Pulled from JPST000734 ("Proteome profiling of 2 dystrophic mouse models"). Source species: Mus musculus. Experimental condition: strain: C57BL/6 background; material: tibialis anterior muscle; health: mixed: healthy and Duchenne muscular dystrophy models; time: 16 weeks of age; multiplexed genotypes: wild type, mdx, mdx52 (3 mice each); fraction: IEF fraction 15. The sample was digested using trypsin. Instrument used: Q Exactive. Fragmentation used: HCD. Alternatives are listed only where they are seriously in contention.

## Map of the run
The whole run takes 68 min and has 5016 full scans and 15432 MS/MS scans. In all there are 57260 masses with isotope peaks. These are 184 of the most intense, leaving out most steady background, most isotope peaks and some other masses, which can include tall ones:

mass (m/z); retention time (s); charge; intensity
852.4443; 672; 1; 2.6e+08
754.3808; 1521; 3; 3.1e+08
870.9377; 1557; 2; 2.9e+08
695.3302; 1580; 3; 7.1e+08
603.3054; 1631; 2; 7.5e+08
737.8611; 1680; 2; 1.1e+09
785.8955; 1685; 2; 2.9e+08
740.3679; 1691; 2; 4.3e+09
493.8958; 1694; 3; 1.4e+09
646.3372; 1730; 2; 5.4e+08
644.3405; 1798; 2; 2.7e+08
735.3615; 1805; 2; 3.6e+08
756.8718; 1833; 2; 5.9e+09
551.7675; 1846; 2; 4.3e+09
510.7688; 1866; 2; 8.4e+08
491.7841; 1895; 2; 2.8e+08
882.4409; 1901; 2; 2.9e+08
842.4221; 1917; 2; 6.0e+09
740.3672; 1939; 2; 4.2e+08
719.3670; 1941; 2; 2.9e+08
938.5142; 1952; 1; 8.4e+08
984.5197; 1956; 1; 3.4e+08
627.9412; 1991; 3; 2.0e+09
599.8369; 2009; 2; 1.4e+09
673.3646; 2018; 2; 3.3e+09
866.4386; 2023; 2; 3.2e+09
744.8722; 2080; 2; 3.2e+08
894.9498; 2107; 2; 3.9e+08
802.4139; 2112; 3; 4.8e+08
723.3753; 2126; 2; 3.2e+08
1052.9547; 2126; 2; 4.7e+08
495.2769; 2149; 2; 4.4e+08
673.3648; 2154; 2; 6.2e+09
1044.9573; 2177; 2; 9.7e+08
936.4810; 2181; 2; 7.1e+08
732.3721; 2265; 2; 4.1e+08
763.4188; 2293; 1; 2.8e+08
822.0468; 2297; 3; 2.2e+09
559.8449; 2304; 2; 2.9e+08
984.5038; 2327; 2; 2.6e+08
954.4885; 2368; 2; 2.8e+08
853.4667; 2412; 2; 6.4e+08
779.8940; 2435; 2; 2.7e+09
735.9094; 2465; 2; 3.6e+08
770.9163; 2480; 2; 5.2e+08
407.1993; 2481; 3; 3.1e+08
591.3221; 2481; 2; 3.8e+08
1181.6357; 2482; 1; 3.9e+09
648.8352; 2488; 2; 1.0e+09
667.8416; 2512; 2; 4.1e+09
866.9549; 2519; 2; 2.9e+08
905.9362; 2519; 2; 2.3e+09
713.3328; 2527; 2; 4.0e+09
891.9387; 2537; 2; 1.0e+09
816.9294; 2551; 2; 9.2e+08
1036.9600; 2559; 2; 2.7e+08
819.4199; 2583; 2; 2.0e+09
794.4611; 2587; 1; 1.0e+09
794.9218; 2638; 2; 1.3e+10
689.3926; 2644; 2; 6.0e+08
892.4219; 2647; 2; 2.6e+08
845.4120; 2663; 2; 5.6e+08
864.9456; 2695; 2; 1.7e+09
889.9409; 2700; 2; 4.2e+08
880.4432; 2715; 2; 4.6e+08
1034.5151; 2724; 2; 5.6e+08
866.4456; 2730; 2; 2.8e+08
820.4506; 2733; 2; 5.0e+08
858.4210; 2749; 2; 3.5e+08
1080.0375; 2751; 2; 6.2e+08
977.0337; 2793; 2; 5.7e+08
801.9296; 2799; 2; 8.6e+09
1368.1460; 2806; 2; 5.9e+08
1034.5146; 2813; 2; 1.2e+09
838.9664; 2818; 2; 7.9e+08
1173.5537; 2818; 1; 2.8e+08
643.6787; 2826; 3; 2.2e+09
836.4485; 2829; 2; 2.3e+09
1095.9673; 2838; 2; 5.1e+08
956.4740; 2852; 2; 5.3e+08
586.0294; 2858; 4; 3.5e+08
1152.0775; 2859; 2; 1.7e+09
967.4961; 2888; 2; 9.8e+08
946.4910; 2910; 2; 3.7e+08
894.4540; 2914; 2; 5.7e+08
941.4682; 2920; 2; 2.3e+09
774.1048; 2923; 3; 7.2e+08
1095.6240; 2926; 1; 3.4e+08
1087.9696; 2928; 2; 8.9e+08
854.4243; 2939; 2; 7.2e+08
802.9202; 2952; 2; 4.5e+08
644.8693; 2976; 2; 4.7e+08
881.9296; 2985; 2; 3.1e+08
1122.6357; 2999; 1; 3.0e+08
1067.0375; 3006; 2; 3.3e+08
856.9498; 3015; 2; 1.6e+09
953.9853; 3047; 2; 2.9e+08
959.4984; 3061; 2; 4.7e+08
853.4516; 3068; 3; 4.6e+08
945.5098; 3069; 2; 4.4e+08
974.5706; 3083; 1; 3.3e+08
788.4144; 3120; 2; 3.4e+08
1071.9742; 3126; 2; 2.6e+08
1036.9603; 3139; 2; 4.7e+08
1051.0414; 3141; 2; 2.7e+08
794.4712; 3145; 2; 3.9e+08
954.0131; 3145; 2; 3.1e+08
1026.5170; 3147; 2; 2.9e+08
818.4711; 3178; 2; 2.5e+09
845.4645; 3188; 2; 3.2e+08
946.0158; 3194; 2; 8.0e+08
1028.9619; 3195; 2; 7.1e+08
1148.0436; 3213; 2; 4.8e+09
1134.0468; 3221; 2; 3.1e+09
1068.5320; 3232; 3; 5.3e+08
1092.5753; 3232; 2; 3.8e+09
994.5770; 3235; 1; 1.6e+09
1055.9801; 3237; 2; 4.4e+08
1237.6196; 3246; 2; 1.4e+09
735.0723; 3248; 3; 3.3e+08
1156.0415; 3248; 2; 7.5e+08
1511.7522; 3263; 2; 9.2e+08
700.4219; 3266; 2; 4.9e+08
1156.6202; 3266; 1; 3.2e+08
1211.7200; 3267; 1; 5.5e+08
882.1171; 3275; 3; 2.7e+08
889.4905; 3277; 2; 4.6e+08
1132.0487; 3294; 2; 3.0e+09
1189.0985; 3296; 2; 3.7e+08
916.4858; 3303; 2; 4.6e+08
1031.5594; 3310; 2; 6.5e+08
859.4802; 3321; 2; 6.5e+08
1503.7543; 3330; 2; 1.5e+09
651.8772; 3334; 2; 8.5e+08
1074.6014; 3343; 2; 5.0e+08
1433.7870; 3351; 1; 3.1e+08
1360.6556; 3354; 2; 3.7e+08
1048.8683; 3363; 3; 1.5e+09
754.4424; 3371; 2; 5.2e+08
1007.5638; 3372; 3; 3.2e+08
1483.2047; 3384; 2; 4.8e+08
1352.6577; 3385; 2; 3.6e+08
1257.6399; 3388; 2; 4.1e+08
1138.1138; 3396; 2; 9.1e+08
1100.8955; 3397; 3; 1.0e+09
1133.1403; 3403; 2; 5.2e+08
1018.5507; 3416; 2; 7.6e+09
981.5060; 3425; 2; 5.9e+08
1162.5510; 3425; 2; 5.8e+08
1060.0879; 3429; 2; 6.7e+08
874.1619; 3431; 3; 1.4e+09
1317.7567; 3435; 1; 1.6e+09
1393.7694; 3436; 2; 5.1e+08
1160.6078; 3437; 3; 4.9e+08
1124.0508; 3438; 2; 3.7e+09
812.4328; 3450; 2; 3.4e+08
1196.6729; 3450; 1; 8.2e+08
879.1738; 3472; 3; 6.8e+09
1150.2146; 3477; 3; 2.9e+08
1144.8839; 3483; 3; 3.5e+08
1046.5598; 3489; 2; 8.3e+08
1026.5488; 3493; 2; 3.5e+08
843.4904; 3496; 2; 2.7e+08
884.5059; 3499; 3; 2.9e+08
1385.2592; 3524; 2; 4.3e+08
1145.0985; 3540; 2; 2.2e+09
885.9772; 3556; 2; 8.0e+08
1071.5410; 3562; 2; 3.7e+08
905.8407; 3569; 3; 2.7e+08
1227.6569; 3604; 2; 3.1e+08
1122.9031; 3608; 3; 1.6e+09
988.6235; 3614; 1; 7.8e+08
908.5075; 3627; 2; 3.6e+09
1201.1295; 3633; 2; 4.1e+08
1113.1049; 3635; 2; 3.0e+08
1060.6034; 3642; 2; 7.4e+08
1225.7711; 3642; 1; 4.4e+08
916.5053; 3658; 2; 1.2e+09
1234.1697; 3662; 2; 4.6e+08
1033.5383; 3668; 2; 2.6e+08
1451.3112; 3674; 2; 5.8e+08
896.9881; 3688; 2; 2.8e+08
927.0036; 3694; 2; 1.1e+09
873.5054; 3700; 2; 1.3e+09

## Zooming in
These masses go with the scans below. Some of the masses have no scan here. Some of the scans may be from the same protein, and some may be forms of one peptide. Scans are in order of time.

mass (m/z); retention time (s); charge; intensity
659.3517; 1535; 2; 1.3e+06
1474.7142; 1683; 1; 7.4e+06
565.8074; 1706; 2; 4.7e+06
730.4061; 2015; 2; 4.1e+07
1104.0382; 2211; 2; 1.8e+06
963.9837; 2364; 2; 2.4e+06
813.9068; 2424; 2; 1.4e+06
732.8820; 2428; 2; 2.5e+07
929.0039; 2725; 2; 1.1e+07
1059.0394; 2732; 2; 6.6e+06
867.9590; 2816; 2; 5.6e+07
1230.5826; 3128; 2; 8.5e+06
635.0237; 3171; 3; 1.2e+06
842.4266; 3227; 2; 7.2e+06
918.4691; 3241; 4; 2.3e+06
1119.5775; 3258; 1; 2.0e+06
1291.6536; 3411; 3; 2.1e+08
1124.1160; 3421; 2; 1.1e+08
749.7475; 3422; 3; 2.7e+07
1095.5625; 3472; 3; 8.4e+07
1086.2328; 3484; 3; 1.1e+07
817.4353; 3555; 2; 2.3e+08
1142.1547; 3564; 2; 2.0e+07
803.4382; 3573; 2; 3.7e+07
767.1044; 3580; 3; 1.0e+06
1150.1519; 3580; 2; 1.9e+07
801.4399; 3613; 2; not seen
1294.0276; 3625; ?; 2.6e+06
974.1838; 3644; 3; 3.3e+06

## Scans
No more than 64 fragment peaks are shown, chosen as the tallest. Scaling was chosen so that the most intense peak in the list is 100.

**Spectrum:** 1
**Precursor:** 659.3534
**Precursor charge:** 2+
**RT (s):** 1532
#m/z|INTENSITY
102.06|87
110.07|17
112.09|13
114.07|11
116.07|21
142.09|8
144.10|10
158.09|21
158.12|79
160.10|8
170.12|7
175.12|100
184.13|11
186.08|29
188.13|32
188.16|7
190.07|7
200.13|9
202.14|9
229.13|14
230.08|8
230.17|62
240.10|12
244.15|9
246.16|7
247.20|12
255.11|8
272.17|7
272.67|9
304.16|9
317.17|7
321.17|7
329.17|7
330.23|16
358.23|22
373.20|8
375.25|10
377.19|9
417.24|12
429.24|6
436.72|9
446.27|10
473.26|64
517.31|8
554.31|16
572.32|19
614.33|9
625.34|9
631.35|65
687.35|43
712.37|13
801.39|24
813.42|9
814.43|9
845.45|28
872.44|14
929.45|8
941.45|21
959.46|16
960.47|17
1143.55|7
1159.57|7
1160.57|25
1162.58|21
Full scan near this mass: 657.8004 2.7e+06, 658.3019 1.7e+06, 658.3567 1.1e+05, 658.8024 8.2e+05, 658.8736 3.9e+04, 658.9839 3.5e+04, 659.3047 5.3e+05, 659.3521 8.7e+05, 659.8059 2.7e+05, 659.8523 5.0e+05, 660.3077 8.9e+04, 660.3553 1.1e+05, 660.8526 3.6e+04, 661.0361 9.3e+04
First choice: (+229.16)-QDVDNASLAR
Estimated confidence: 99%
Source protein: Vimentin (Vim, P20152)
Ion assignments: {"112.09": "Imm-R-NH3", "158.09": "y1-NH3", "175.12": "y1", "229.13": "y2-NH3", "230.08": "int DN", "230.17": "whole tag", "246.16": "y2", "330.23": "a1", "358.23": "b1", "429.24": "y4-NH3", "446.27": "y4", "473.26": "b2", "517.31": "y5", "572.32": "b3", "614.33": "y6-NH3", "631.35": "y6", "687.35": "b4", "801.39": "b5", "845.45": "y8", "872.44": "b6", "941.45": "b7-H2O", "959.46": "b7", "960.47": "y9"}

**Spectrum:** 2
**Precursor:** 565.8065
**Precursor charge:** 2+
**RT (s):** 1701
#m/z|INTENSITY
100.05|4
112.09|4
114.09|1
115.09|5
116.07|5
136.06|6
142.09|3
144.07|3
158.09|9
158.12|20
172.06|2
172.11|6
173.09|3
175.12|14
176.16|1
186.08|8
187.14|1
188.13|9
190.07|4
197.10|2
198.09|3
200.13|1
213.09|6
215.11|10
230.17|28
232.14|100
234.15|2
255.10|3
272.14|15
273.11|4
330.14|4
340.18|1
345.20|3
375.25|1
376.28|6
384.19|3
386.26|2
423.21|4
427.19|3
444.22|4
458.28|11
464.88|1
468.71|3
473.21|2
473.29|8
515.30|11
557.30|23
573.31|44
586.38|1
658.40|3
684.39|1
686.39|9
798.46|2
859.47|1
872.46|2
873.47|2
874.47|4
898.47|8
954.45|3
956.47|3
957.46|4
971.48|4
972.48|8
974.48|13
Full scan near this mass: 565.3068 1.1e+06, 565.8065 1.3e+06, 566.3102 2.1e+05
First choice: (+229.16)-K(+100.02)DLPDGR selected as M+1
Estimated confidence: 90%
Source protein: Titin (Ttn, A2ASS6)
Ion assignments: {"112.09": "Imm-R-NH3", "158.09": "y1-NH3", "175.12": "y1", "213.09": "int PD", "215.11": "y2-NH3", "230.17": "whole tag", "232.14": "y2", "330.14": "y3-NH3", "427.19": "y4-NH3", "444.22": "y4", "458.28": "b1", "557.30": "y5", "573.31": "b2", "658.40": "a3", "686.39": "b3", "898.47": "b5"}

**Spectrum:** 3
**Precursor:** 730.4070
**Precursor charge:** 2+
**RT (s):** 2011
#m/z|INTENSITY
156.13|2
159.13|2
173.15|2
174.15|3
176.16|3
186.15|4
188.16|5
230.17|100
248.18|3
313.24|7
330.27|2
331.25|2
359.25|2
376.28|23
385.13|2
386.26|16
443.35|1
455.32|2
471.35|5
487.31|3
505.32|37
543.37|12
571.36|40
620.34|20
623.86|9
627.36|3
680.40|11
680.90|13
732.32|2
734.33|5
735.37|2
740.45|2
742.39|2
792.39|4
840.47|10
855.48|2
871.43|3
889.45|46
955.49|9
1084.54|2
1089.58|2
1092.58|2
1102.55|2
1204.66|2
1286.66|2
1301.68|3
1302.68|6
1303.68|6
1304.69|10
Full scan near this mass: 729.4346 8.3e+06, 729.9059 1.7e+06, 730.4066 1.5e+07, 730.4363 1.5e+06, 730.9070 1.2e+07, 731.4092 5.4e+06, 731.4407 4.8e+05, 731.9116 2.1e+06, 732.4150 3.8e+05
First choice: (+229.16)-IK(+100.02)PGDDEK(+229.16)
Estimated confidence: 90%
Source protein: Titin (Ttn, A2ASS6)
Ion assignments: {"230.17": "whole tag", "359.25": "y1-NH3", "376.28": "y1", "385.13": "int PGDD", "487.31": "y2-H2O", "505.32": "y2", "543.37": "a2", "571.36": "b2", "620.34": "y3", "735.37": "y4", "792.39": "y5", "840.47": "b5", "871.43": "y6-H2O", "889.45": "y6", "955.49": "b6", "1084.54": "b7"}

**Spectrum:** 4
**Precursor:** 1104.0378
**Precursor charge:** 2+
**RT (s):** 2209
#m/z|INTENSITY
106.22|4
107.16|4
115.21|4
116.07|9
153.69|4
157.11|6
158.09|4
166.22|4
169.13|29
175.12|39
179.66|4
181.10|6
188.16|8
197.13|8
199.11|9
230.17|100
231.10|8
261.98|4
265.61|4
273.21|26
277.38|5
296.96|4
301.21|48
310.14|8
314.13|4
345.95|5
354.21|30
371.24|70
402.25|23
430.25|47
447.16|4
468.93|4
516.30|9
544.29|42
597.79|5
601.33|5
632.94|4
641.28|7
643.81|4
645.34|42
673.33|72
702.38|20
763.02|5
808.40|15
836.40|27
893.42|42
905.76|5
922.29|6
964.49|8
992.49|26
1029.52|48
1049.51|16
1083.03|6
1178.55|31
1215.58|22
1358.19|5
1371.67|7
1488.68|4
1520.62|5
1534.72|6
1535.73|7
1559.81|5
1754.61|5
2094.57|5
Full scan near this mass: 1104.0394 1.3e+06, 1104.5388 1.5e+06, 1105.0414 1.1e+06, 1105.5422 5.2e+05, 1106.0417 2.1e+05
First choice: (+229.16)-AENEYGVGEPTETTEPVR
Estimated confidence: 99%
Source protein: Titin (Ttn, A2ASS6)
Ion assignments: {"157.11": "y1-H2O", "158.09": "y1-NH3", "169.13": "int PV-CO", "175.12": "y1", "181.10": "int PT-H2O", "197.13": "int PV", "199.11": "int PT", "230.17": "whole tag", "231.10": "int TE", "273.21": "a1", "301.21": "b1", "354.21": "y3-NH3", "371.24": "y3", "402.25": "a2", "430.25": "b2", "516.30": "a3", "544.29": "b3", "601.33": "y5", "645.34": "a4", "673.33": "b4", "702.38": "y6", "808.40": "a5", "836.40": "b5", "893.42": "b6", "964.49": "a7", "992.49": "b7", "1029.52": "y9", "1049.51": "b8", "1178.55": "b9", "1215.58": "y11", "1371.67": "y13", "1488.68": "b12-NH3", "1534.72": "y14", "1535.73": "y14+i"}

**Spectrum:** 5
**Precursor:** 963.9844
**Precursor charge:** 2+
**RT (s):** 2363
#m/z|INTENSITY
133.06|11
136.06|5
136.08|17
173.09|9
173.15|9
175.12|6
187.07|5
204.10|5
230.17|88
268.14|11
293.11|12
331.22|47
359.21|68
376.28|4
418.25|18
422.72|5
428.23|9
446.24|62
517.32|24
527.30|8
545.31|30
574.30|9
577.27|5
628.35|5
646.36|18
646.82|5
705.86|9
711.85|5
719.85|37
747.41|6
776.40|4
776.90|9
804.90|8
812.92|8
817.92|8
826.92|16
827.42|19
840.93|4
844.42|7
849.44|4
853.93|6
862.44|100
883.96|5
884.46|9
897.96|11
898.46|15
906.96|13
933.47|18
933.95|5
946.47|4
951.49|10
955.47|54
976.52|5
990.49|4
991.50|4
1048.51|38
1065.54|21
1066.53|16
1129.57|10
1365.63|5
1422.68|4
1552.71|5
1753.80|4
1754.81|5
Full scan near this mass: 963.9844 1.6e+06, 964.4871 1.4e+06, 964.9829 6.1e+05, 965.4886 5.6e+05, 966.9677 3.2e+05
First choice: (+229.16)-ESVTTDAGRYEITAAN
Estimated confidence: 99%
Source protein: Titin (Ttn, A2ASS6)
Ion assignments: {"133.06": "y1", "136.08": "Imm-Y", "173.09": "int TA", "187.07": "y2-NH3", "204.10": "y2", "230.17": "whole tag", "293.11": "int YE", "331.22": "a1", "359.21": "b1", "418.25": "a2", "428.23": "b2-H2O", "446.24": "b2", "517.32": "a3", "527.30": "b3-H2O", "545.31": "b3", "628.35": "b4-H2O", "646.36": "b4", "646.82": "b10-NH3^2", "719.85": "b11^2", "747.41": "b5", "776.40": "b12^2", "817.92": "b13-H2O^2", "826.92": "b13^2", "827.42": "b13^2+i", "844.42": "b6-H2O", "853.93": "b14-NH3^2", "862.44": "b6", "897.96": "b15^2", "898.46": "b15^2+i", "933.47": "b7", "955.47": "parent-NH3^2", "990.49": "b8", "991.50": "b8+i", "1048.51": "y10-NH3", "1065.54": "y10", "1129.57": "b9-NH3", "1365.63": "y13-NH3"}

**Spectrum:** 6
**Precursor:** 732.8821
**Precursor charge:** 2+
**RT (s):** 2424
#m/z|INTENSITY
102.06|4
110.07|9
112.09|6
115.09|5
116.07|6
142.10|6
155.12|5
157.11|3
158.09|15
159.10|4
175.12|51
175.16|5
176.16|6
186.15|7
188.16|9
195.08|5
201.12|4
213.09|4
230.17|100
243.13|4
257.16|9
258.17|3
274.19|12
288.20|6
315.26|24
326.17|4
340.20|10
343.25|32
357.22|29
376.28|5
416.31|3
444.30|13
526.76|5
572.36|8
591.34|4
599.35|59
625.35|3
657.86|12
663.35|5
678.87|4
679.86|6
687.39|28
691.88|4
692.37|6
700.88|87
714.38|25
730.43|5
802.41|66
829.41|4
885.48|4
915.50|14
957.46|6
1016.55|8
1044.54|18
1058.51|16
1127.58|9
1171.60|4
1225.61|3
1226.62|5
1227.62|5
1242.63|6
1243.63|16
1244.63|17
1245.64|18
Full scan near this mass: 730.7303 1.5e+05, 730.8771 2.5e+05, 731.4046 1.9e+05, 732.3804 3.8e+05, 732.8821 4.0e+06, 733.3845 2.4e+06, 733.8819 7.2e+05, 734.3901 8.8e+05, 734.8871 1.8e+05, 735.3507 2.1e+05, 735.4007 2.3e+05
First choice: (+229.16)-LTQDDLEM(+15.99)VR
Estimated confidence: 99%
Source protein: Titin (Ttn, A2ASS6)
Ion assignments: {"102.06": "Imm-E", "112.09": "Imm-R-NH3", "157.11": "y1-H2O", "158.09": "y1-NH3", "175.12": "y1", "230.17": "whole tag", "257.16": "y2-NH3", "274.19": "y2", "315.26": "a1", "343.25": "b1", "357.22": "y3-CH4SO", "416.31": "a2", "444.30": "b2", "572.36": "b3", "599.35": "y5-CH4SO", "663.35": "y5", "687.39": "b4", "700.88": "parent-CH4SO^2", "714.38": "y6-CH4SO", "802.41": "b5", "829.41": "y7-CH4SO", "915.50": "b6", "957.46": "y8-CH4SO", "1016.55": "a7", "1044.54": "b7", "1058.51": "y9-CH4SO", "1127.58": "b8-CH4SO"}

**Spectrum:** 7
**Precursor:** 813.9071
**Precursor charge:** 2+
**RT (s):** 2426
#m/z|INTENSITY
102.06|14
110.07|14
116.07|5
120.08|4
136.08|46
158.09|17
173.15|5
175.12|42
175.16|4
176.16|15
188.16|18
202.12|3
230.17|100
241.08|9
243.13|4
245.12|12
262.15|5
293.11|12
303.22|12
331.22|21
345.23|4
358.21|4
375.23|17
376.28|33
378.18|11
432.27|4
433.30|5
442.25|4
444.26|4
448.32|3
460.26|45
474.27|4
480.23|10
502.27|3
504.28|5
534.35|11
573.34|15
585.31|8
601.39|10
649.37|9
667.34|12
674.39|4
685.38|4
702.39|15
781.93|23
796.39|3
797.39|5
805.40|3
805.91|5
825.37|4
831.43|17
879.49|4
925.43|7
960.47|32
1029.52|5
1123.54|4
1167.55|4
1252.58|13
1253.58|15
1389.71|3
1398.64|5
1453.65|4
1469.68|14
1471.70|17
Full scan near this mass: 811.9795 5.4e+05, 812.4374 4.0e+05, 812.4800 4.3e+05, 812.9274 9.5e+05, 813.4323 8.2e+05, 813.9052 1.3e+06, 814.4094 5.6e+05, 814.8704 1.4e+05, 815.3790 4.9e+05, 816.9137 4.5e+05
First choice: (+229.16)-TEIEEEYEISR
Estimated confidence: 99%
Source protein: Titin (Ttn, A2ASS6)
Ion assignments: {"102.06": "Imm-E", "136.08": "Imm-Y", "158.09": "y1-NH3", "175.12": "y1", "230.17": "whole tag", "243.13": "int EI", "245.12": "y2-NH3", "262.15": "y2", "293.11": "int EY", "303.22": "a1", "331.22": "b1", "358.21": "y3-NH3", "375.23": "y3", "432.27": "a2", "442.25": "b2-H2O", "460.26": "b2", "504.28": "y4", "573.34": "b3", "667.34": "y5", "674.39": "a4", "702.39": "b4", "796.39": "y6", "831.43": "b5", "925.43": "y7", "960.47": "b6", "1123.54": "b7", "1167.55": "y9", "1252.58": "b8", "1253.58": "b8+i"}

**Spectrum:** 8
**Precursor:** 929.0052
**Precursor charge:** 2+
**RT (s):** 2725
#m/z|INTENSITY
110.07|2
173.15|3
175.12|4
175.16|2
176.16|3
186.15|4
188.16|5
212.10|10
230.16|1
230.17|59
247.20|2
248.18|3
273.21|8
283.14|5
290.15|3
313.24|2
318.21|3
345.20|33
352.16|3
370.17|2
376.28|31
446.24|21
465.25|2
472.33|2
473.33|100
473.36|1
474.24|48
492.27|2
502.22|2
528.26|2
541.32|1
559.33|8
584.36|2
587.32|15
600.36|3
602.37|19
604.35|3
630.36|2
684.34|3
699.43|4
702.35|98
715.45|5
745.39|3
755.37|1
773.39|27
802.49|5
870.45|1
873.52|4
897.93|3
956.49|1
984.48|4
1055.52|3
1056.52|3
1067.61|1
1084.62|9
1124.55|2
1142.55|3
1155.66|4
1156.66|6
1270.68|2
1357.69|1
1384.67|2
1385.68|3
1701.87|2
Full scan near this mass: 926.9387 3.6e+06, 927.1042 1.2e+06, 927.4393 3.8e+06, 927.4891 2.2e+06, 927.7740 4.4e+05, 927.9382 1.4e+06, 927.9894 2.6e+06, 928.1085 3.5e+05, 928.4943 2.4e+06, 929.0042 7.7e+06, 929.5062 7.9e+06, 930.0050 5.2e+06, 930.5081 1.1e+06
First choice: no reliable match

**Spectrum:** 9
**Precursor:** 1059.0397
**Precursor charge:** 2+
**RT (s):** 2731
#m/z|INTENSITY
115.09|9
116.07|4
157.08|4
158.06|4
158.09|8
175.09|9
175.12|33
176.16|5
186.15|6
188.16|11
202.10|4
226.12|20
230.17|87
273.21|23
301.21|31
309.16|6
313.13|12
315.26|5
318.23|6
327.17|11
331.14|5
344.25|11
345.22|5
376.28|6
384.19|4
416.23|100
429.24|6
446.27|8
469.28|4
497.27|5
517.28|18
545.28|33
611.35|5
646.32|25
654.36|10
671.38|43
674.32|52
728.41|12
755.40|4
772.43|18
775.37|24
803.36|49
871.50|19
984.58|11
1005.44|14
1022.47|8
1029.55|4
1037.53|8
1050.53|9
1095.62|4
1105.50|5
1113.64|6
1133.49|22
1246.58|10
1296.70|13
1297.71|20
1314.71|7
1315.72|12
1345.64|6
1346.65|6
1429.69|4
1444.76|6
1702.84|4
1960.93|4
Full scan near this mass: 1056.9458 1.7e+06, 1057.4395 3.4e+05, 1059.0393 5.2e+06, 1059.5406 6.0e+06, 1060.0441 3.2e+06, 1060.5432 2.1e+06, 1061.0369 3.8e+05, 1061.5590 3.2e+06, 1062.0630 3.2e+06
First choice: (+229.16)-ADEEEW(+15.99)QIVTPQTGLR
Estimated confidence: 90%
Source protein: Titin (Ttn, A2ASS6)
Ion assignments: {"158.09": "y1-NH3", "175.12": "y1", "226.12": "int PQ", "230.17": "whole tag", "273.21": "a1", "301.21": "b1", "309.16": "int TPQ-H2O", "327.17": "int TPQ", "331.14": "int W(+15.99)Q", "345.22": "y3", "384.19": "int PQTG", "416.23": "b2", "429.24": "y4-NH3", "446.27": "y4", "497.27": "int PQTGL", "517.28": "a3", "545.28": "b3", "646.32": "a4", "654.36": "y6-NH3", "671.38": "y6", "674.32": "b4", "755.40": "y7-NH3", "772.43": "y7", "775.37": "a5", "803.36": "b5", "871.50": "y8", "984.58": "y9", "1005.44": "b6", "1050.53": "parent-NH3^2", "1095.62": "y10-NH3", "1105.50": "a7", "1133.49": "b7", "1246.58": "b8", "1296.70": "y11-H2O", "1297.71": "y11-H2O+i", "1314.71": "y11", "1345.64": "b9", "1346.65": "b9+i"}

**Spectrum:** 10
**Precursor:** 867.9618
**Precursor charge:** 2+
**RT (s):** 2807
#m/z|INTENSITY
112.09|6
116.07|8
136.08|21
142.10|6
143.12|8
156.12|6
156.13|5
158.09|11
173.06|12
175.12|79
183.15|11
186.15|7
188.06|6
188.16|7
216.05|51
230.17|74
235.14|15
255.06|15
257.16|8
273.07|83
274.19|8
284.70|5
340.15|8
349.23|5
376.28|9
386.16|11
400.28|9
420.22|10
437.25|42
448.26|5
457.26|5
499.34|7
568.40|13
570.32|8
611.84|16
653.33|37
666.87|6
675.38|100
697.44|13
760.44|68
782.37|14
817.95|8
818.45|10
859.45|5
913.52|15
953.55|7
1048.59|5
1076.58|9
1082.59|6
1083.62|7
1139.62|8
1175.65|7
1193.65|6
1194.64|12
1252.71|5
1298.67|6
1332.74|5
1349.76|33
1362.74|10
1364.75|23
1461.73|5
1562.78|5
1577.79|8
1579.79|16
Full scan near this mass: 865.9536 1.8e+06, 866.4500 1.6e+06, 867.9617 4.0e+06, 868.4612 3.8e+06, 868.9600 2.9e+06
First choice: (+229.16)-DGLPLK(+100.02)ESEYVR
Estimated confidence: 40%
Other possibilities: something else (60%)
Source protein: Titin (Ttn, A2ASS6), if the peptide is right
Ion assignments: {"112.09": "Imm-R-NH3", "136.08": "Imm-Y", "158.09": "y1-NH3", "175.12": "y1", "230.17": "whole tag", "257.16": "y2-NH3", "274.19": "y2", "420.22": "y3-NH3", "437.25": "y3", "653.33": "y5", "782.37": "y6", "859.45": "parent-NH3^2", "953.55": "b6", "1082.59": "b7", "1298.67": "b9", "1461.73": "b10"}

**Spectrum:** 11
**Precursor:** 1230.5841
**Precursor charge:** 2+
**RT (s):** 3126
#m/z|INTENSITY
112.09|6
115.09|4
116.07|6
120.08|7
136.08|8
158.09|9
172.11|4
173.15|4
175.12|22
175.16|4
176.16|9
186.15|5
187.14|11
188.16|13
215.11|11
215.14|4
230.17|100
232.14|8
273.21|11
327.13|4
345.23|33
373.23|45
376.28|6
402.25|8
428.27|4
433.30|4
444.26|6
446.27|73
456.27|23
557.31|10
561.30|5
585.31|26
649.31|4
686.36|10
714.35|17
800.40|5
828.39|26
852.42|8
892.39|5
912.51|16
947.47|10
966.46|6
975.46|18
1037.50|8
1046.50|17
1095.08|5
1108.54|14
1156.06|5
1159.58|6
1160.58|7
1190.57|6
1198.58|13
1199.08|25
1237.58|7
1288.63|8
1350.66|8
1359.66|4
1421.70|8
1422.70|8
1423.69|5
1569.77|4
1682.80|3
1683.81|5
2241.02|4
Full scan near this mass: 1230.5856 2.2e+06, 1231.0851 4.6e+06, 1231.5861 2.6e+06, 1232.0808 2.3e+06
First choice: (+229.16)-E(+14.02)M(+15.99)EENFALEAANYQDTIGR
Estimated confidence: 90%
Source protein: Vimentin (Vim, P20152)
Ion assignments: {"112.09": "Imm-R-NH3", "120.08": "Imm-F", "136.08": "Imm-Y", "158.09": "y1-NH3", "175.12": "y1", "215.11": "y2-NH3", "230.17": "whole tag", "232.14": "y2", "345.23": "a1", "373.23": "b1", "446.27": "y4", "456.27": "b2-CH4SO", "561.30": "y5", "585.31": "b3-CH4SO", "649.31": "b3", "714.35": "b4-CH4SO", "828.39": "b5-CH4SO", "852.42": "y7", "892.39": "b5", "966.46": "y8", "975.46": "b6-CH4SO", "1037.50": "y9", "1046.50": "b7-CH4SO", "1108.54": "y10", "1159.58": "b8-CH4SO", "1160.58": "b8-CH4SO+i", "1198.58": "parent-CH4SO^2", "1199.08": "parent-CH4SO^2+i", "1237.58": "y11", "1288.63": "b9-CH4SO", "1350.66": "y12", "1359.66": "b10-CH4SO", "1421.70": "y13", "1422.70": "y13+i", "1682.80": "y15", "1683.81": "y15+i"}

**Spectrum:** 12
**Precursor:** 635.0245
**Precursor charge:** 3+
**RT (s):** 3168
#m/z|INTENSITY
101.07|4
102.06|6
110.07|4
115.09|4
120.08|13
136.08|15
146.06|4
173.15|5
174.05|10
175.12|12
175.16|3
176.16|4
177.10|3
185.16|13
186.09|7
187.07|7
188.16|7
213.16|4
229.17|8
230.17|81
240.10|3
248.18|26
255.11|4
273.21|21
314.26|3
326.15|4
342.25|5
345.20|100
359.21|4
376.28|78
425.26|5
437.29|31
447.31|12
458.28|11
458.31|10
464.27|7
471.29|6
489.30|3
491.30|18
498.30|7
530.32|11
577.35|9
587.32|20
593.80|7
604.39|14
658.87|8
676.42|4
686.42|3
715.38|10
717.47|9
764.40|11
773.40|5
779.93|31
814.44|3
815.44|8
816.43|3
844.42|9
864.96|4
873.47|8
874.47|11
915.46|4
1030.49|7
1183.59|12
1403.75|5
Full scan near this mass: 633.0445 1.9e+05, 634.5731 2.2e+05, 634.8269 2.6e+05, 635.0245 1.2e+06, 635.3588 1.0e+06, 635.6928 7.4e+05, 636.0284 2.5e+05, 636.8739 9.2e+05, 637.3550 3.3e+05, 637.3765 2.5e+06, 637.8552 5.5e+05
First choice: (+229.16)-N(+0.98)LEQEADRLIDK(+229.16)
Estimated confidence: 99%
Source protein: Laminin subunit alpha-2 (Lama2, Q60675)
Ion assignments: {"101.07": "Imm-Q", "102.06": "Imm-E", "187.07": "int AD", "230.17": "whole tag", "345.20": "b1", "376.28": "y1", "437.29": "y5^2", "458.28": "b2", "491.30": "y2", "498.30": "int DRLI", "530.32": "y7^2", "587.32": "b3", "593.80": "b8^2", "604.39": "y3", "658.87": "y9^2", "715.38": "b4", "717.47": "y4", "764.40": "b11^2", "779.93": "y11^2", "816.43": "a5", "844.42": "b5", "915.46": "b6", "1030.49": "b7"}

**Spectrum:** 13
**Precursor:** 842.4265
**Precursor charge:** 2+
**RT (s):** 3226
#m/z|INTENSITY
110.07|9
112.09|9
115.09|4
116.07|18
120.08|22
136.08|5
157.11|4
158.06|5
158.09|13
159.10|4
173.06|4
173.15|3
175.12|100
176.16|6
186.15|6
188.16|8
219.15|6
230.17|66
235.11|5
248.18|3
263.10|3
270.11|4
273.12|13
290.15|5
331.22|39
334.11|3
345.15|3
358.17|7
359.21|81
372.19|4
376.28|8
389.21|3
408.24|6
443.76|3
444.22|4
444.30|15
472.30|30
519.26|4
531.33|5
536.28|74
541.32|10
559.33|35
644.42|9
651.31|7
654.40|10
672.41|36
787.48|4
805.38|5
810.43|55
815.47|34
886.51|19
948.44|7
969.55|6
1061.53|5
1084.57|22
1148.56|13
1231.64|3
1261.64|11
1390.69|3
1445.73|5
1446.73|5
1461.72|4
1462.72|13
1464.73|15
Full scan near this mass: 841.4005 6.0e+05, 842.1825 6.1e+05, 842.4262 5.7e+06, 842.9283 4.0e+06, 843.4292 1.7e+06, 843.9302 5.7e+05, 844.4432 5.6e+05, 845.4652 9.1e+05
First choice: (+229.16)-EISLE(+14.02)AM(+15.99)DFVDR
Estimated confidence: 90%
Source protein: Titin (Ttn, A2ASS6)
Ion assignments: {"112.09": "Imm-R-NH3", "120.08": "Imm-F", "157.11": "y1-H2O", "158.09": "y1-NH3", "175.12": "y1", "230.17": "whole tag", "235.11": "int DF-CO", "263.10": "int DF", "273.12": "y2-NH3", "290.15": "y2", "331.22": "a1", "334.11": "int AM(+15.99)D", "359.21": "b1", "372.19": "y3-NH3", "389.21": "y3", "444.30": "a2", "472.30": "b2", "519.26": "y4-NH3", "531.33": "a3", "536.28": "y4", "541.32": "b3-H2O", "559.33": "b3", "644.42": "a4", "651.31": "y5", "654.40": "b4-H2O", "672.41": "b4", "787.48": "a5", "805.38": "y7-CH4SO", "810.43": "parent-CH4SO^2", "815.47": "b5", "886.51": "b6", "948.44": "y8-CH4SO", "969.55": "b7-CH4SO", "1061.53": "y9-CH4SO", "1084.57": "b8-CH4SO", "1148.56": "y10-CH4SO", "1231.64": "b9-CH4SO", "1261.64": "y11-CH4SO", "1445.73": "b11-CH4SO", "1446.73": "b11-CH4SO+i"}

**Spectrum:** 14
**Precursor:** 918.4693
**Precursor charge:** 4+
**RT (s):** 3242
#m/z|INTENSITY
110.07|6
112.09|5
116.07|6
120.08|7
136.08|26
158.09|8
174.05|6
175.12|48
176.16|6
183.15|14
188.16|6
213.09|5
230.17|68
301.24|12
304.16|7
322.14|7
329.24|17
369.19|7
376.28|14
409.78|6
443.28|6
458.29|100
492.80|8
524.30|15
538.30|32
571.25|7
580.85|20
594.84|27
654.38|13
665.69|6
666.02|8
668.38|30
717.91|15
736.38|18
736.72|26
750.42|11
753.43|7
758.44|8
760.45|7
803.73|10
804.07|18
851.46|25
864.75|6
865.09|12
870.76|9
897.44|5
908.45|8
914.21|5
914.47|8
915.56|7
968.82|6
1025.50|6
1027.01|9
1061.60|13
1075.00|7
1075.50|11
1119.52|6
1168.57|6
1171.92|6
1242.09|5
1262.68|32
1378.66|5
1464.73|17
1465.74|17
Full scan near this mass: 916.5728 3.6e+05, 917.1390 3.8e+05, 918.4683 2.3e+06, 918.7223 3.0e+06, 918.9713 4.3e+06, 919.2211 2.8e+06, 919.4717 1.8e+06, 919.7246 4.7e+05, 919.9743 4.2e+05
First choice: (+229.16)-VNK(+229.16)DC(+57.02)IFVAW(+31.99)DRPDSDGGSPITGYLIER
Estimated confidence: 80%
Other possibilities: something else (20%)
Source protein: Titin (Ttn, A2ASS6), if the peptide is right
Ion assignments: {"112.09": "Imm-R-NH3", "120.08": "Imm-F", "136.08": "Imm-Y", "158.09": "y1-NH3", "175.12": "y1", "213.09": "int PD", "230.17": "whole tag", "301.24": "a1", "304.16": "y2", "322.14": "int TGY", "329.24": "b1", "369.19": "int DRP", "443.28": "b2", "458.29": "b4^2", "538.30": "b5^2", "594.84": "b6^2", "665.69": "b12^3", "666.02": "b12^3+i", "668.38": "b7^2", "717.91": "b8^2", "736.38": "b14^3", "736.72": "b14^3+i", "750.42": "y6", "753.43": "b9^2", "803.73": "b16^3", "804.07": "b16^3+i", "851.46": "y7", "870.76": "b19^3", "908.45": "y17-NH3^2", "914.21": "parent-NH3^4", "914.47": "parent-NH3^4+i", "915.56": "b4", "1061.60": "y9", "1075.00": "y19-NH3^2", "1075.50": "y19-NH3^2+i", "1168.57": "y21^2", "1242.09": "y22^2", "1262.68": "y12", "1378.66": "y24^2", "1464.73": "y14", "1465.74": "y14+i"}

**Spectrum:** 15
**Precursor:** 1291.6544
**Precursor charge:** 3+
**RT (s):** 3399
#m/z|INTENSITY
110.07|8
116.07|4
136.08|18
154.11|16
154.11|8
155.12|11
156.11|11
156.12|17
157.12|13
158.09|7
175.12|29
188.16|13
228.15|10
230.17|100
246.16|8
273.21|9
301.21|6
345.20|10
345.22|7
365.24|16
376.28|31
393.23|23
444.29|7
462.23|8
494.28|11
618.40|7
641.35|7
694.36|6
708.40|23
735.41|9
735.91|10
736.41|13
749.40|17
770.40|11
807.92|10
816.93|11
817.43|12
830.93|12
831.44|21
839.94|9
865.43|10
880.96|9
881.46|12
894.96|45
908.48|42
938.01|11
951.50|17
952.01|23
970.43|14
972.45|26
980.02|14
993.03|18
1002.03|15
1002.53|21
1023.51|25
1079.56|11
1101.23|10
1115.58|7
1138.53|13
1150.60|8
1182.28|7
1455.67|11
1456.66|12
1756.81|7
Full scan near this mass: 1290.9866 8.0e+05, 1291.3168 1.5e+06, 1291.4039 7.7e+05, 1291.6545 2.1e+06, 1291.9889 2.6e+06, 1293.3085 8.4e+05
First choice: (+229.16)-YTFESDK(+229.16)GLYQLTINSVTTDDDAEYTVVAR
Estimated confidence: 90%
Source protein: Titin (Ttn, A2ASS6)
Ion assignments: {"136.08": "Imm-Y", "158.09": "y1-NH3", "175.12": "y1", "230.17": "whole tag", "246.16": "y2", "345.22": "y3", "365.24": "a1", "393.23": "b1", "444.29": "y4", "462.23": "int GLYQ", "494.28": "b2", "641.35": "b3", "708.40": "y6", "770.40": "b4", "908.48": "y8", "972.45": "b6", "1023.51": "y9", "1138.53": "y10", "1455.67": "y13"}

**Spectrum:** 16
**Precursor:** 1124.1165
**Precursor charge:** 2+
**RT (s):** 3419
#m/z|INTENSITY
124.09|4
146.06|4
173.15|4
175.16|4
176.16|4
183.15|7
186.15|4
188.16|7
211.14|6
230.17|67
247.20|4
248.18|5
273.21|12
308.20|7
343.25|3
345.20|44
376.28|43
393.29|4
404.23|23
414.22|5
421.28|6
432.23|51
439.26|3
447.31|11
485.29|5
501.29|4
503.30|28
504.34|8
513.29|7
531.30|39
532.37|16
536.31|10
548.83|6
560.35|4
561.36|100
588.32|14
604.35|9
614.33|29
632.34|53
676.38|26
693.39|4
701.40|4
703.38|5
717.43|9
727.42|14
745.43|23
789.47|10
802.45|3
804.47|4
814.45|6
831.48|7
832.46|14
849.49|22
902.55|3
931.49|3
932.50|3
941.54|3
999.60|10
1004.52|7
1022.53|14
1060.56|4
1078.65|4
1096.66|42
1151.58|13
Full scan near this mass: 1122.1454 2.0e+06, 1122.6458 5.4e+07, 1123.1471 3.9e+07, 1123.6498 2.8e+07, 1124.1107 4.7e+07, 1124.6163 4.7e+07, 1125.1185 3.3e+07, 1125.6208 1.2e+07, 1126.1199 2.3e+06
First choice: (+229.16)-DSVTLSW(+3.99)EPPLIDGGAK(+229.16)
Estimated confidence: 90%
Source protein: Titin (Ttn, A2ASS6)
Ion assignments: {"183.15": "int PL-CO", "211.14": "int PL", "230.17": "whole tag", "308.20": "int PPL", "345.20": "b1", "376.28": "y1", "404.23": "a2", "414.22": "b2-H2O", "421.28": "int PPLI", "432.23": "b2", "439.26": "int PLID", "447.31": "y2", "503.30": "a3", "504.34": "y3", "513.29": "b3-H2O", "531.30": "b3", "536.31": "int PPLID", "548.83": "y9^2", "561.36": "y4", "604.35": "y10-H2O^2", "614.33": "b4-H2O", "632.34": "b4", "676.38": "y5", "717.43": "a5", "727.42": "b5-H2O", "745.43": "b5", "789.47": "y6", "804.47": "a6", "814.45": "b6-H2O", "832.46": "b6", "902.55": "y7", "999.60": "y8", "1004.52": "b7-H2O", "1022.53": "b7", "1078.65": "y9-H2O", "1096.66": "y9", "1151.58": "b8"}

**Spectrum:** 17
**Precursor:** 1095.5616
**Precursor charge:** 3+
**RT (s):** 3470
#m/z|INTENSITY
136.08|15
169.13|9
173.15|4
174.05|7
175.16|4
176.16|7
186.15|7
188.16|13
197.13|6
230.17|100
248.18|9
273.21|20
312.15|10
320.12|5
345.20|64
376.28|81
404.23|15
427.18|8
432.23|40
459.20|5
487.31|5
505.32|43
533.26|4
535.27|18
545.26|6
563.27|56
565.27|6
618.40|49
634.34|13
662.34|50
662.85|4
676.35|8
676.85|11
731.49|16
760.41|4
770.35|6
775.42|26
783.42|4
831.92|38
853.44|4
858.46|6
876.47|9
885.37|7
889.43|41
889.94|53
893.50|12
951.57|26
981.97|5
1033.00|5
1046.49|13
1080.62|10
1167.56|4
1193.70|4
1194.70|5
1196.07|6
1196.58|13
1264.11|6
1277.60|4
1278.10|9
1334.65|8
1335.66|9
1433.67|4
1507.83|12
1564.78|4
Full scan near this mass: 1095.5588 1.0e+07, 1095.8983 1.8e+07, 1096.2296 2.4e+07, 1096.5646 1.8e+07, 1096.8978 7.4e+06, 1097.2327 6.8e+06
First choice: (+229.16)-DSMVLTW(+31.99)TRPVDDGGAEIEGYILEK(+229.16)
Estimated confidence: 85%
Other possibilities: something else (15%)
Source protein: Titin (Ttn, A2ASS6)
Ion assignments: {"136.08": "Imm-Y", "169.13": "int PV-CO", "197.13": "int PV", "230.17": "whole tag", "312.15": "int PVD", "320.12": "int TW(+31.99)", "345.20": "b1", "376.28": "y1", "404.23": "a2", "427.18": "int PVDD", "432.23": "b2", "487.31": "y2-H2O", "505.32": "y2", "535.27": "a3", "545.26": "b3-H2O", "563.27": "b3", "618.40": "y3", "634.34": "a4", "662.34": "b4", "676.35": "b9^2", "676.85": "b9^2+i", "731.49": "y4", "775.42": "b5", "831.92": "b12^2", "858.46": "b6-H2O", "876.47": "b6", "889.43": "b13^2", "889.94": "b13^2+i", "951.57": "y6", "981.97": "b16^2", "1046.49": "b17^2", "1080.62": "y7", "1167.56": "b19^2", "1193.70": "y8", "1194.70": "y8+i", "1196.07": "b20^2", "1196.58": "b20^2+i", "1277.60": "b21^2", "1278.10": "b21^2+i", "1334.65": "b9-NH3", "1335.66": "b9-NH3+i"}

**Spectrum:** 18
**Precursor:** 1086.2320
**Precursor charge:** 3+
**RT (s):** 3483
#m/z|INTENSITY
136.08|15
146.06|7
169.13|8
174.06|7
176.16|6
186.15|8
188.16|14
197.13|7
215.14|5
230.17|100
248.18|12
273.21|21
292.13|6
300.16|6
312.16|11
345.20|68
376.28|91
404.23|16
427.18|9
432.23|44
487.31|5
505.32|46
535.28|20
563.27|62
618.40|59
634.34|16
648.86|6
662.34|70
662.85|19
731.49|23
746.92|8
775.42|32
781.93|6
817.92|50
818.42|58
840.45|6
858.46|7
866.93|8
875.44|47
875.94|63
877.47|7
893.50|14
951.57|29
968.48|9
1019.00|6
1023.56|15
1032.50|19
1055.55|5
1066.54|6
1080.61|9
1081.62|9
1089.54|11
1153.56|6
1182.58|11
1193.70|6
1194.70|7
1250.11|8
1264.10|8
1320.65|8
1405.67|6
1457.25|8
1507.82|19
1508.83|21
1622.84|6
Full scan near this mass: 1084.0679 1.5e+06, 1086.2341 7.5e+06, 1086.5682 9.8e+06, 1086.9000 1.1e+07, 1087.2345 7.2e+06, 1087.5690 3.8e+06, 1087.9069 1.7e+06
Compared with scan 17, the neutral mass is about 27.99 Da lighter. The peaks in common include that scan's b5, y1, y2, y3, y4, y6, y7 and y8. Moved by the same mass, divided by the ion's charge: that scan's b12^2 to 817.92, b13^2 to 875.44, b17^2 to 1032.50, b19^2 to 1153.56.
First choice: (+229.16)-DSMVLTW(+3.99)TRPVDDGGAEIEGYILEK(+229.16)
Estimated confidence: 90%
Source protein: Titin (Ttn, A2ASS6)
Ion assignments: {"136.08": "Imm-Y", "169.13": "int PV-CO", "197.13": "int PV", "215.14": "int LT", "230.17": "whole tag", "292.13": "int TW(+3.99)", "300.16": "int IEG", "312.16": "int PVD", "345.20": "b1", "376.28": "y1", "404.23": "a2", "427.18": "int PVDD", "432.23": "b2", "487.31": "y2-H2O", "505.32": "y2", "535.28": "a3", "563.27": "b3", "618.40": "y3", "634.34": "a4", "662.34": "b4", "731.49": "y4", "775.42": "b5", "817.92": "b12^2", "818.42": "b12^2+i", "858.46": "b6-H2O", "866.93": "b13-NH3^2", "875.44": "b13^2", "875.94": "b13^2+i", "951.57": "y6", "1032.50": "b17^2", "1066.54": "b7", "1080.61": "y7", "1153.56": "b19^2", "1193.70": "y8", "1194.70": "y8+i", "1507.82": "y12", "1508.83": "y12+i", "1622.84": "y13"}

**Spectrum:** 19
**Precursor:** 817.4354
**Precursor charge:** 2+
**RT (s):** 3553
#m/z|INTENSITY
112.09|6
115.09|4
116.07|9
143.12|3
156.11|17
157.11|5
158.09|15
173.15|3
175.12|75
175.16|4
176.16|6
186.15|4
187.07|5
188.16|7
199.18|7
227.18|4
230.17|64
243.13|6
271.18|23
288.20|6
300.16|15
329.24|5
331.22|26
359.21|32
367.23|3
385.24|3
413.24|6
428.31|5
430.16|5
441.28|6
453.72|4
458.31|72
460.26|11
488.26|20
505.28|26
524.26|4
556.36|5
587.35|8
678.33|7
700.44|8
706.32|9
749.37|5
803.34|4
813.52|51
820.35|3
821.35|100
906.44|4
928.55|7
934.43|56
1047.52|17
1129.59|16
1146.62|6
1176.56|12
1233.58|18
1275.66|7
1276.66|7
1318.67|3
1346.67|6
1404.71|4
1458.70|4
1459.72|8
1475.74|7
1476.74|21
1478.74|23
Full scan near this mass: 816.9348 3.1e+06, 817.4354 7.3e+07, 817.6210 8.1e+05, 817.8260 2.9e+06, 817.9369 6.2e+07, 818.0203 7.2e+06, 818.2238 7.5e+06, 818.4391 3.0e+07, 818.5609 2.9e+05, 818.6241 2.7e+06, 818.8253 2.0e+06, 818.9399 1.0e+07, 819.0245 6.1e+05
First choice: (+229.16)-EEW(+31.99)DIIEGLIR
Estimated confidence: 90%
Source protein: 2,4-dienoyl-CoA reductase [(3E)-enoyl-CoA-producing], mitochondrial (Decr1, Q9CQ62)
Ion assignments: {"112.09": "Imm-R-NH3", "157.11": "y1-H2O", "158.09": "y1-NH3", "175.12": "y1", "187.07": "int EG", "199.18": "int II-CO", "227.18": "int II", "230.17": "whole tag", "243.13": "int IE", "271.18": "y2-NH3", "288.20": "y2", "300.16": "int IEG", "331.22": "a1", "359.21": "b1", "413.24": "int IIEG", "441.28": "y4-NH3", "458.31": "y4", "460.26": "a2", "488.26": "b2", "587.35": "y5", "678.33": "a3", "700.44": "y6", "706.32": "b3", "803.34": "b4-H2O", "813.52": "y7", "821.35": "b4", "906.44": "a5", "928.55": "y8", "934.43": "b5", "1047.52": "b6", "1129.59": "y9-NH3", "1146.62": "y9", "1176.56": "b7", "1233.58": "b8", "1275.66": "y10", "1276.66": "y10+i", "1318.67": "a9", "1346.67": "b9"}

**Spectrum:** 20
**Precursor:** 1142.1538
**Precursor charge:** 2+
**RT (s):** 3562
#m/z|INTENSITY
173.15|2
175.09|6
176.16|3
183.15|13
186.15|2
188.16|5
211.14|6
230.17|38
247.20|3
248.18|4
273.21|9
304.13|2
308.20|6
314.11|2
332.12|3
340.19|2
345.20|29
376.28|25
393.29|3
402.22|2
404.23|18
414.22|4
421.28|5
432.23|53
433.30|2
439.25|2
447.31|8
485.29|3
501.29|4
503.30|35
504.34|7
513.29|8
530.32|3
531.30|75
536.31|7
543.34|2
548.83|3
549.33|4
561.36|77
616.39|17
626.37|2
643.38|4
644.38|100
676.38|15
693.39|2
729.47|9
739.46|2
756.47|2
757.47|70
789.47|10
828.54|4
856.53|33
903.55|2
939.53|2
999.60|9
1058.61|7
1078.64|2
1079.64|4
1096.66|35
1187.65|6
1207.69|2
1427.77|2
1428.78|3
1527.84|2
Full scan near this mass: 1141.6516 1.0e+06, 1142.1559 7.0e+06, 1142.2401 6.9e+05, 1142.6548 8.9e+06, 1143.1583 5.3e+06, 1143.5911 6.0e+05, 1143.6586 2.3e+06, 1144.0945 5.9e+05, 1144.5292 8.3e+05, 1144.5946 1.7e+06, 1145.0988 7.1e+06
First choice: (+229.16)-DSVLLVW(+15.99)EPPIIDGGAK(+229.16)
Estimated confidence: 90%
Source protein: Titin (Ttn, A2ASS6)
Ion assignments: {"183.15": "int PI-CO", "211.14": "int PI", "230.17": "whole tag", "304.13": "int W(+15.99)E-CO", "308.20": "int PPI", "314.11": "int W(+15.99)E-H2O", "332.12": "int W(+15.99)E", "345.20": "b1", "376.28": "y1", "404.23": "a2", "414.22": "b2-H2O", "421.28": "int PPII", "432.23": "b2", "439.25": "int PIID", "447.31": "y2", "503.30": "a3", "504.34": "y3", "513.29": "b3-H2O", "531.30": "b3", "536.31": "int PPIID", "543.34": "y4-H2O", "548.83": "y9^2", "549.33": "y9^2+i", "561.36": "y4", "616.39": "a4", "626.37": "b4-H2O", "644.38": "b4", "676.38": "y5", "729.47": "a5", "739.46": "b5-H2O", "757.47": "b5", "789.47": "y6", "828.54": "a6", "856.53": "b6", "999.60": "y8", "1058.61": "b7", "1078.64": "y9-H2O", "1096.66": "y9", "1187.65": "b8", "1207.69": "y10-H2O", "1427.77": "y11", "1428.78": "y11+i"}

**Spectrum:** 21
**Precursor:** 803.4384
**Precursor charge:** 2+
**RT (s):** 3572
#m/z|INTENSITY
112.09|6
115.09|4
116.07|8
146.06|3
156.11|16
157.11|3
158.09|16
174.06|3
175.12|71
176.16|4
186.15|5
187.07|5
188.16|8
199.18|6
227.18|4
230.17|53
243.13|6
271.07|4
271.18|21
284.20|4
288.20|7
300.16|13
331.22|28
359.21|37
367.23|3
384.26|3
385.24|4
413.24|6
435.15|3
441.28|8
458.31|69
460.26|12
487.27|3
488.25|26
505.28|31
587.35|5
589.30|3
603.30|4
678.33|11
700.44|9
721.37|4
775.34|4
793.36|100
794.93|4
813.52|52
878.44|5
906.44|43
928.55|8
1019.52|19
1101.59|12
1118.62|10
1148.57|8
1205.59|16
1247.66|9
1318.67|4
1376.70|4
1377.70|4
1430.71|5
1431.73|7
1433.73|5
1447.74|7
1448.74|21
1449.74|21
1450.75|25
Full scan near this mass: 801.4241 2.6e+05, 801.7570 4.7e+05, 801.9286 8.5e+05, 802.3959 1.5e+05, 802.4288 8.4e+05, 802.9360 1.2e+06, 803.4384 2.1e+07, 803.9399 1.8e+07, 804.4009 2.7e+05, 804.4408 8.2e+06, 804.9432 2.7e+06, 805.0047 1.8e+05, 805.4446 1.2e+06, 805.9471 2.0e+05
Compared with scan 19, the neutral mass is about 27.99 Da lighter. Shared peaks include that scan's b2, y1, y2, y4, y5, y6, y7 and y8. Shifted by that mass: that scan's b3 to 678.33, b4 to 793.36, b5 to 906.44, b6 to 1019.52, b7 to 1148.57.
First choice: (+229.16)-EEW(+3.99)DIIEGLIR
Estimated confidence: 90%
Source protein: 2,4-dienoyl-CoA reductase [(3E)-enoyl-CoA-producing], mitochondrial (Decr1, Q9CQ62)
Ion assignments: {"112.09": "Imm-R-NH3", "157.11": "y1-H2O", "158.09": "y1-NH3", "175.12": "y1", "187.07": "int EG", "199.18": "int II-CO", "227.18": "int II", "230.17": "whole tag", "243.13": "int IE", "271.18": "y2-NH3", "284.20": "int GLI", "288.20": "y2", "300.16": "int IEG", "331.22": "a1", "359.21": "b1", "384.26": "y3-NH3", "413.24": "int IIEG", "435.15": "int EW(+3.99)D", "441.28": "y4-NH3", "458.31": "y4", "460.26": "a2", "488.25": "b2", "587.35": "y5", "678.33": "b3", "700.44": "y6", "775.34": "b4-H2O", "793.36": "b4", "794.93": "parent-NH3^2", "813.52": "y7", "878.44": "a5", "906.44": "b5", "928.55": "y8", "1019.52": "b6", "1101.59": "y9-NH3", "1118.62": "y9", "1148.57": "b7", "1205.59": "b8", "1247.66": "y10", "1318.67": "b9"}

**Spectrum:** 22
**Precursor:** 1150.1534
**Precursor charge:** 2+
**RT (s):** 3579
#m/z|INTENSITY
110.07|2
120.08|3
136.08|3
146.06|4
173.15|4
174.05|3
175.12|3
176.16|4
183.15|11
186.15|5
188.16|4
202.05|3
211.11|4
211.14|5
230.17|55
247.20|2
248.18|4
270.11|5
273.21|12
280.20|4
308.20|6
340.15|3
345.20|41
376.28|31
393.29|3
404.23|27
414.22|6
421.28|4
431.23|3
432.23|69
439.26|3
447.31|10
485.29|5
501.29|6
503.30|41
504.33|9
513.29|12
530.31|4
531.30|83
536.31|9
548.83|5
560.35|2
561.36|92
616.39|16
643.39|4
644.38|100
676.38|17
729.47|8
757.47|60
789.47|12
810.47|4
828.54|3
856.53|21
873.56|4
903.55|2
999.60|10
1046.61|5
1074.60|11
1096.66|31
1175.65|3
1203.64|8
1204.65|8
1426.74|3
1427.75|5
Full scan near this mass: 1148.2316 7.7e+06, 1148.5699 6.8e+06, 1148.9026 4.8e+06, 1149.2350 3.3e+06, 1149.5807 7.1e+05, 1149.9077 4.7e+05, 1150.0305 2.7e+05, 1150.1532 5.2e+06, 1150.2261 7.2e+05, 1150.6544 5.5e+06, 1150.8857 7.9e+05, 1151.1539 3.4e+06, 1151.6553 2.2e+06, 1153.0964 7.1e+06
Relative to scan 20, the neutral mass is about 16.00 Da heavier. The peaks in common include scan 20's y2, y3, y4, y5, y6, y8, y9 and y9^2. Moved by the same mass: that scan's b7 to 1074.60, b8 to 1203.64.
First choice: (+229.16)-DSVLLVW(+31.99)EPPIIDGGAK(+229.16)
Estimated confidence: 90%
Source protein: Titin (Ttn, A2ASS6)
Ion assignments: {"183.15": "int PI-CO", "211.14": "int PI", "230.17": "whole tag", "308.20": "int PPI", "345.20": "b1", "376.28": "y1", "404.23": "a2", "414.22": "b2-H2O", "421.28": "int PPII", "431.23": "int LVW(+31.99)", "432.23": "b2", "439.26": "int PIID", "447.31": "y2", "503.30": "a3", "504.33": "y3", "513.29": "b3-H2O", "531.30": "b3", "536.31": "int PPIID", "548.83": "y9^2", "561.36": "y4", "616.39": "a4", "644.38": "b4", "676.38": "y5", "729.47": "a5", "757.47": "b5", "789.47": "y6", "828.54": "a6", "856.53": "b6", "999.60": "y8", "1046.61": "a7", "1074.60": "b7", "1096.66": "y9", "1175.65": "a8", "1203.64": "b8", "1204.65": "b8+i", "1426.74": "y11-NH3", "1427.75": "y11-NH3+i"}

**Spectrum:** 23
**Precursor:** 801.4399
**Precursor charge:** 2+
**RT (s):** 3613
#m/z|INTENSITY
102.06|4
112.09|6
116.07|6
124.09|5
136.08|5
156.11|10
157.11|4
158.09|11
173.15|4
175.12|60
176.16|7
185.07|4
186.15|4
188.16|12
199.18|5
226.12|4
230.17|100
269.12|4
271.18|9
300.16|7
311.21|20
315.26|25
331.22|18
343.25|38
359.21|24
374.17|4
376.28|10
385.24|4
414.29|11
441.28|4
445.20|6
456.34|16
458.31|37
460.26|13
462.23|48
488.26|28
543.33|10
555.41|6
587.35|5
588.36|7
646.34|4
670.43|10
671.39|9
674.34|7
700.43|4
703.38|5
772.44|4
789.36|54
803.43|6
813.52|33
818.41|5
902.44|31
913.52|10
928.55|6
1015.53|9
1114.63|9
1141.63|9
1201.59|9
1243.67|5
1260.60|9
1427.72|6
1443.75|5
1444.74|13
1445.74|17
Against scan 21, the neutral mass is about 4.00 Da lighter. Recurring here: scan 21's b1, b2, y1, y4, y5, y6, y7 and y8. Shifted by that mass: scan 21's b3 to 674.34, b4 to 789.36, b5 to 902.44, b6 to 1015.53, b8 to 1201.59.
First choice: (+229.16)-EEWDIIEGLIR
Estimated confidence: 99%
Source protein: 2,4-dienoyl-CoA reductase [(3E)-enoyl-CoA-producing], mitochondrial (Decr1, Q9CQ62)
Ion assignments: {"102.06": "Imm-E", "112.09": "Imm-R-NH3", "157.11": "y1-H2O", "158.09": "y1-NH3", "175.12": "y1", "230.17": "whole tag", "271.18": "y2-NH3", "300.16": "int IEG", "331.22": "a1", "359.21": "b1", "441.28": "y4-NH3", "458.31": "y4", "460.26": "a2", "488.26": "b2", "587.35": "y5", "646.34": "a3", "674.34": "b3", "700.43": "y6", "789.36": "b4", "813.52": "y7", "902.44": "b5", "928.55": "y8", "1015.53": "b6", "1114.63": "y9", "1201.59": "b8", "1243.67": "y10"}

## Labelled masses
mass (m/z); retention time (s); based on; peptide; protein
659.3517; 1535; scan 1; (+229.16)-QDVDNASLAR; Vim
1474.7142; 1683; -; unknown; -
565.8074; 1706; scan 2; (+229.16)-K(+100.02)DLPDGR selected as M+1; Ttn
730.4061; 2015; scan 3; (+229.16)-IK(+100.02)PGDDEK(+229.16); Ttn
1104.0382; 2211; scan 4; (+229.16)-AENEYGVGEPTETTEPVR; Ttn
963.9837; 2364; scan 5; (+229.16)-ESVTTDAGRYEITAAN; Ttn
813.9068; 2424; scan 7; (+229.16)-TEIEEEYEISR; Ttn
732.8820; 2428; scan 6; (+229.16)-LTQDDLEM(+15.99)VR; Ttn
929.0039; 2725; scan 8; unknown; -
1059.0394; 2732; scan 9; (+229.16)-ADEEEW(+15.99)QIVTPQTGLR; Ttn
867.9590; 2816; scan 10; (+229.16)-DGLPLK(+100.02)ESEYVR (only a guess); Ttn, if the peptide is right
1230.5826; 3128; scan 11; (+229.16)-E(+14.02)M(+15.99)EENFALEAANYQDTIGR; Vim
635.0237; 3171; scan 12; (+229.16)-N(+0.98)LEQEADRLIDK(+229.16); Lama2
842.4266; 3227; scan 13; (+229.16)-EISLE(+14.02)AM(+15.99)DFVDR; Ttn
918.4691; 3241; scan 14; (+229.16)-VNK(+229.16)DC(+57.02)IFVAW(+31.99)DRPDSDGGSPITGYLIER (uncertain); Ttn, if the peptide is right
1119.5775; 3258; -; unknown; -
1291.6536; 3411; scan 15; (+229.16)-YTFESDK(+229.16)GLYQLTINSVTTDDDAEYTVVAR; Ttn
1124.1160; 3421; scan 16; (+229.16)-DSVTLSW(+3.99)EPPLIDGGAK(+229.16); Ttn
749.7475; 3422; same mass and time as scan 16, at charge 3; (+229.16)-DSVTLSW(+3.99)EPPLIDGGAK(+229.16); Ttn
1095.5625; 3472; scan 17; (+229.16)-DSMVLTW(+31.99)TRPVDDGGAEIEGYILEK(+229.16); Ttn
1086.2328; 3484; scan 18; (+229.16)-DSMVLTW(+3.99)TRPVDDGGAEIEGYILEK(+229.16); Ttn
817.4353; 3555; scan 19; (+229.16)-EEW(+31.99)DIIEGLIR; Decr1
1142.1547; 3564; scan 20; (+229.16)-DSVLLVW(+15.99)EPPIIDGGAK(+229.16); Ttn
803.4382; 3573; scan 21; (+229.16)-EEW(+3.99)DIIEGLIR; Decr1
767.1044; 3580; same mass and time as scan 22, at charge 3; (+229.16)-DSVLLVW(+31.99)EPPIIDGGAK(+229.16); Ttn
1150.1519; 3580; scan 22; (+229.16)-DSVLLVW(+31.99)EPPIIDGGAK(+229.16); Ttn
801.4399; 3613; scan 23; (+229.16)-EEWDIIEGLIR; Decr1
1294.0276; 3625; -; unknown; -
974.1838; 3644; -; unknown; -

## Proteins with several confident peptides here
- Scans 1 and 11: 2 peptides of Vimentin (Vim, P20152). These scans cover residues 208-217 and 346-364 of its 466 residues.
- Scans 2, 3, 4, 5, 6, 7, 9, 13, 15, 16, 17, 18, 20 and 22: 12 peptides of Titin (Ttn, A2ASS6). These scans cover residues 22732-22749, 25750-25765, 25919-25935, 26431-26437, 26705-26729, 27002-27018, 28327-28342, 33262-33273, 33518-33525, 33527-33556, 33844-33853 and 34034-34044 of its 35213 residues. Scans 10 and 14 may belong here too.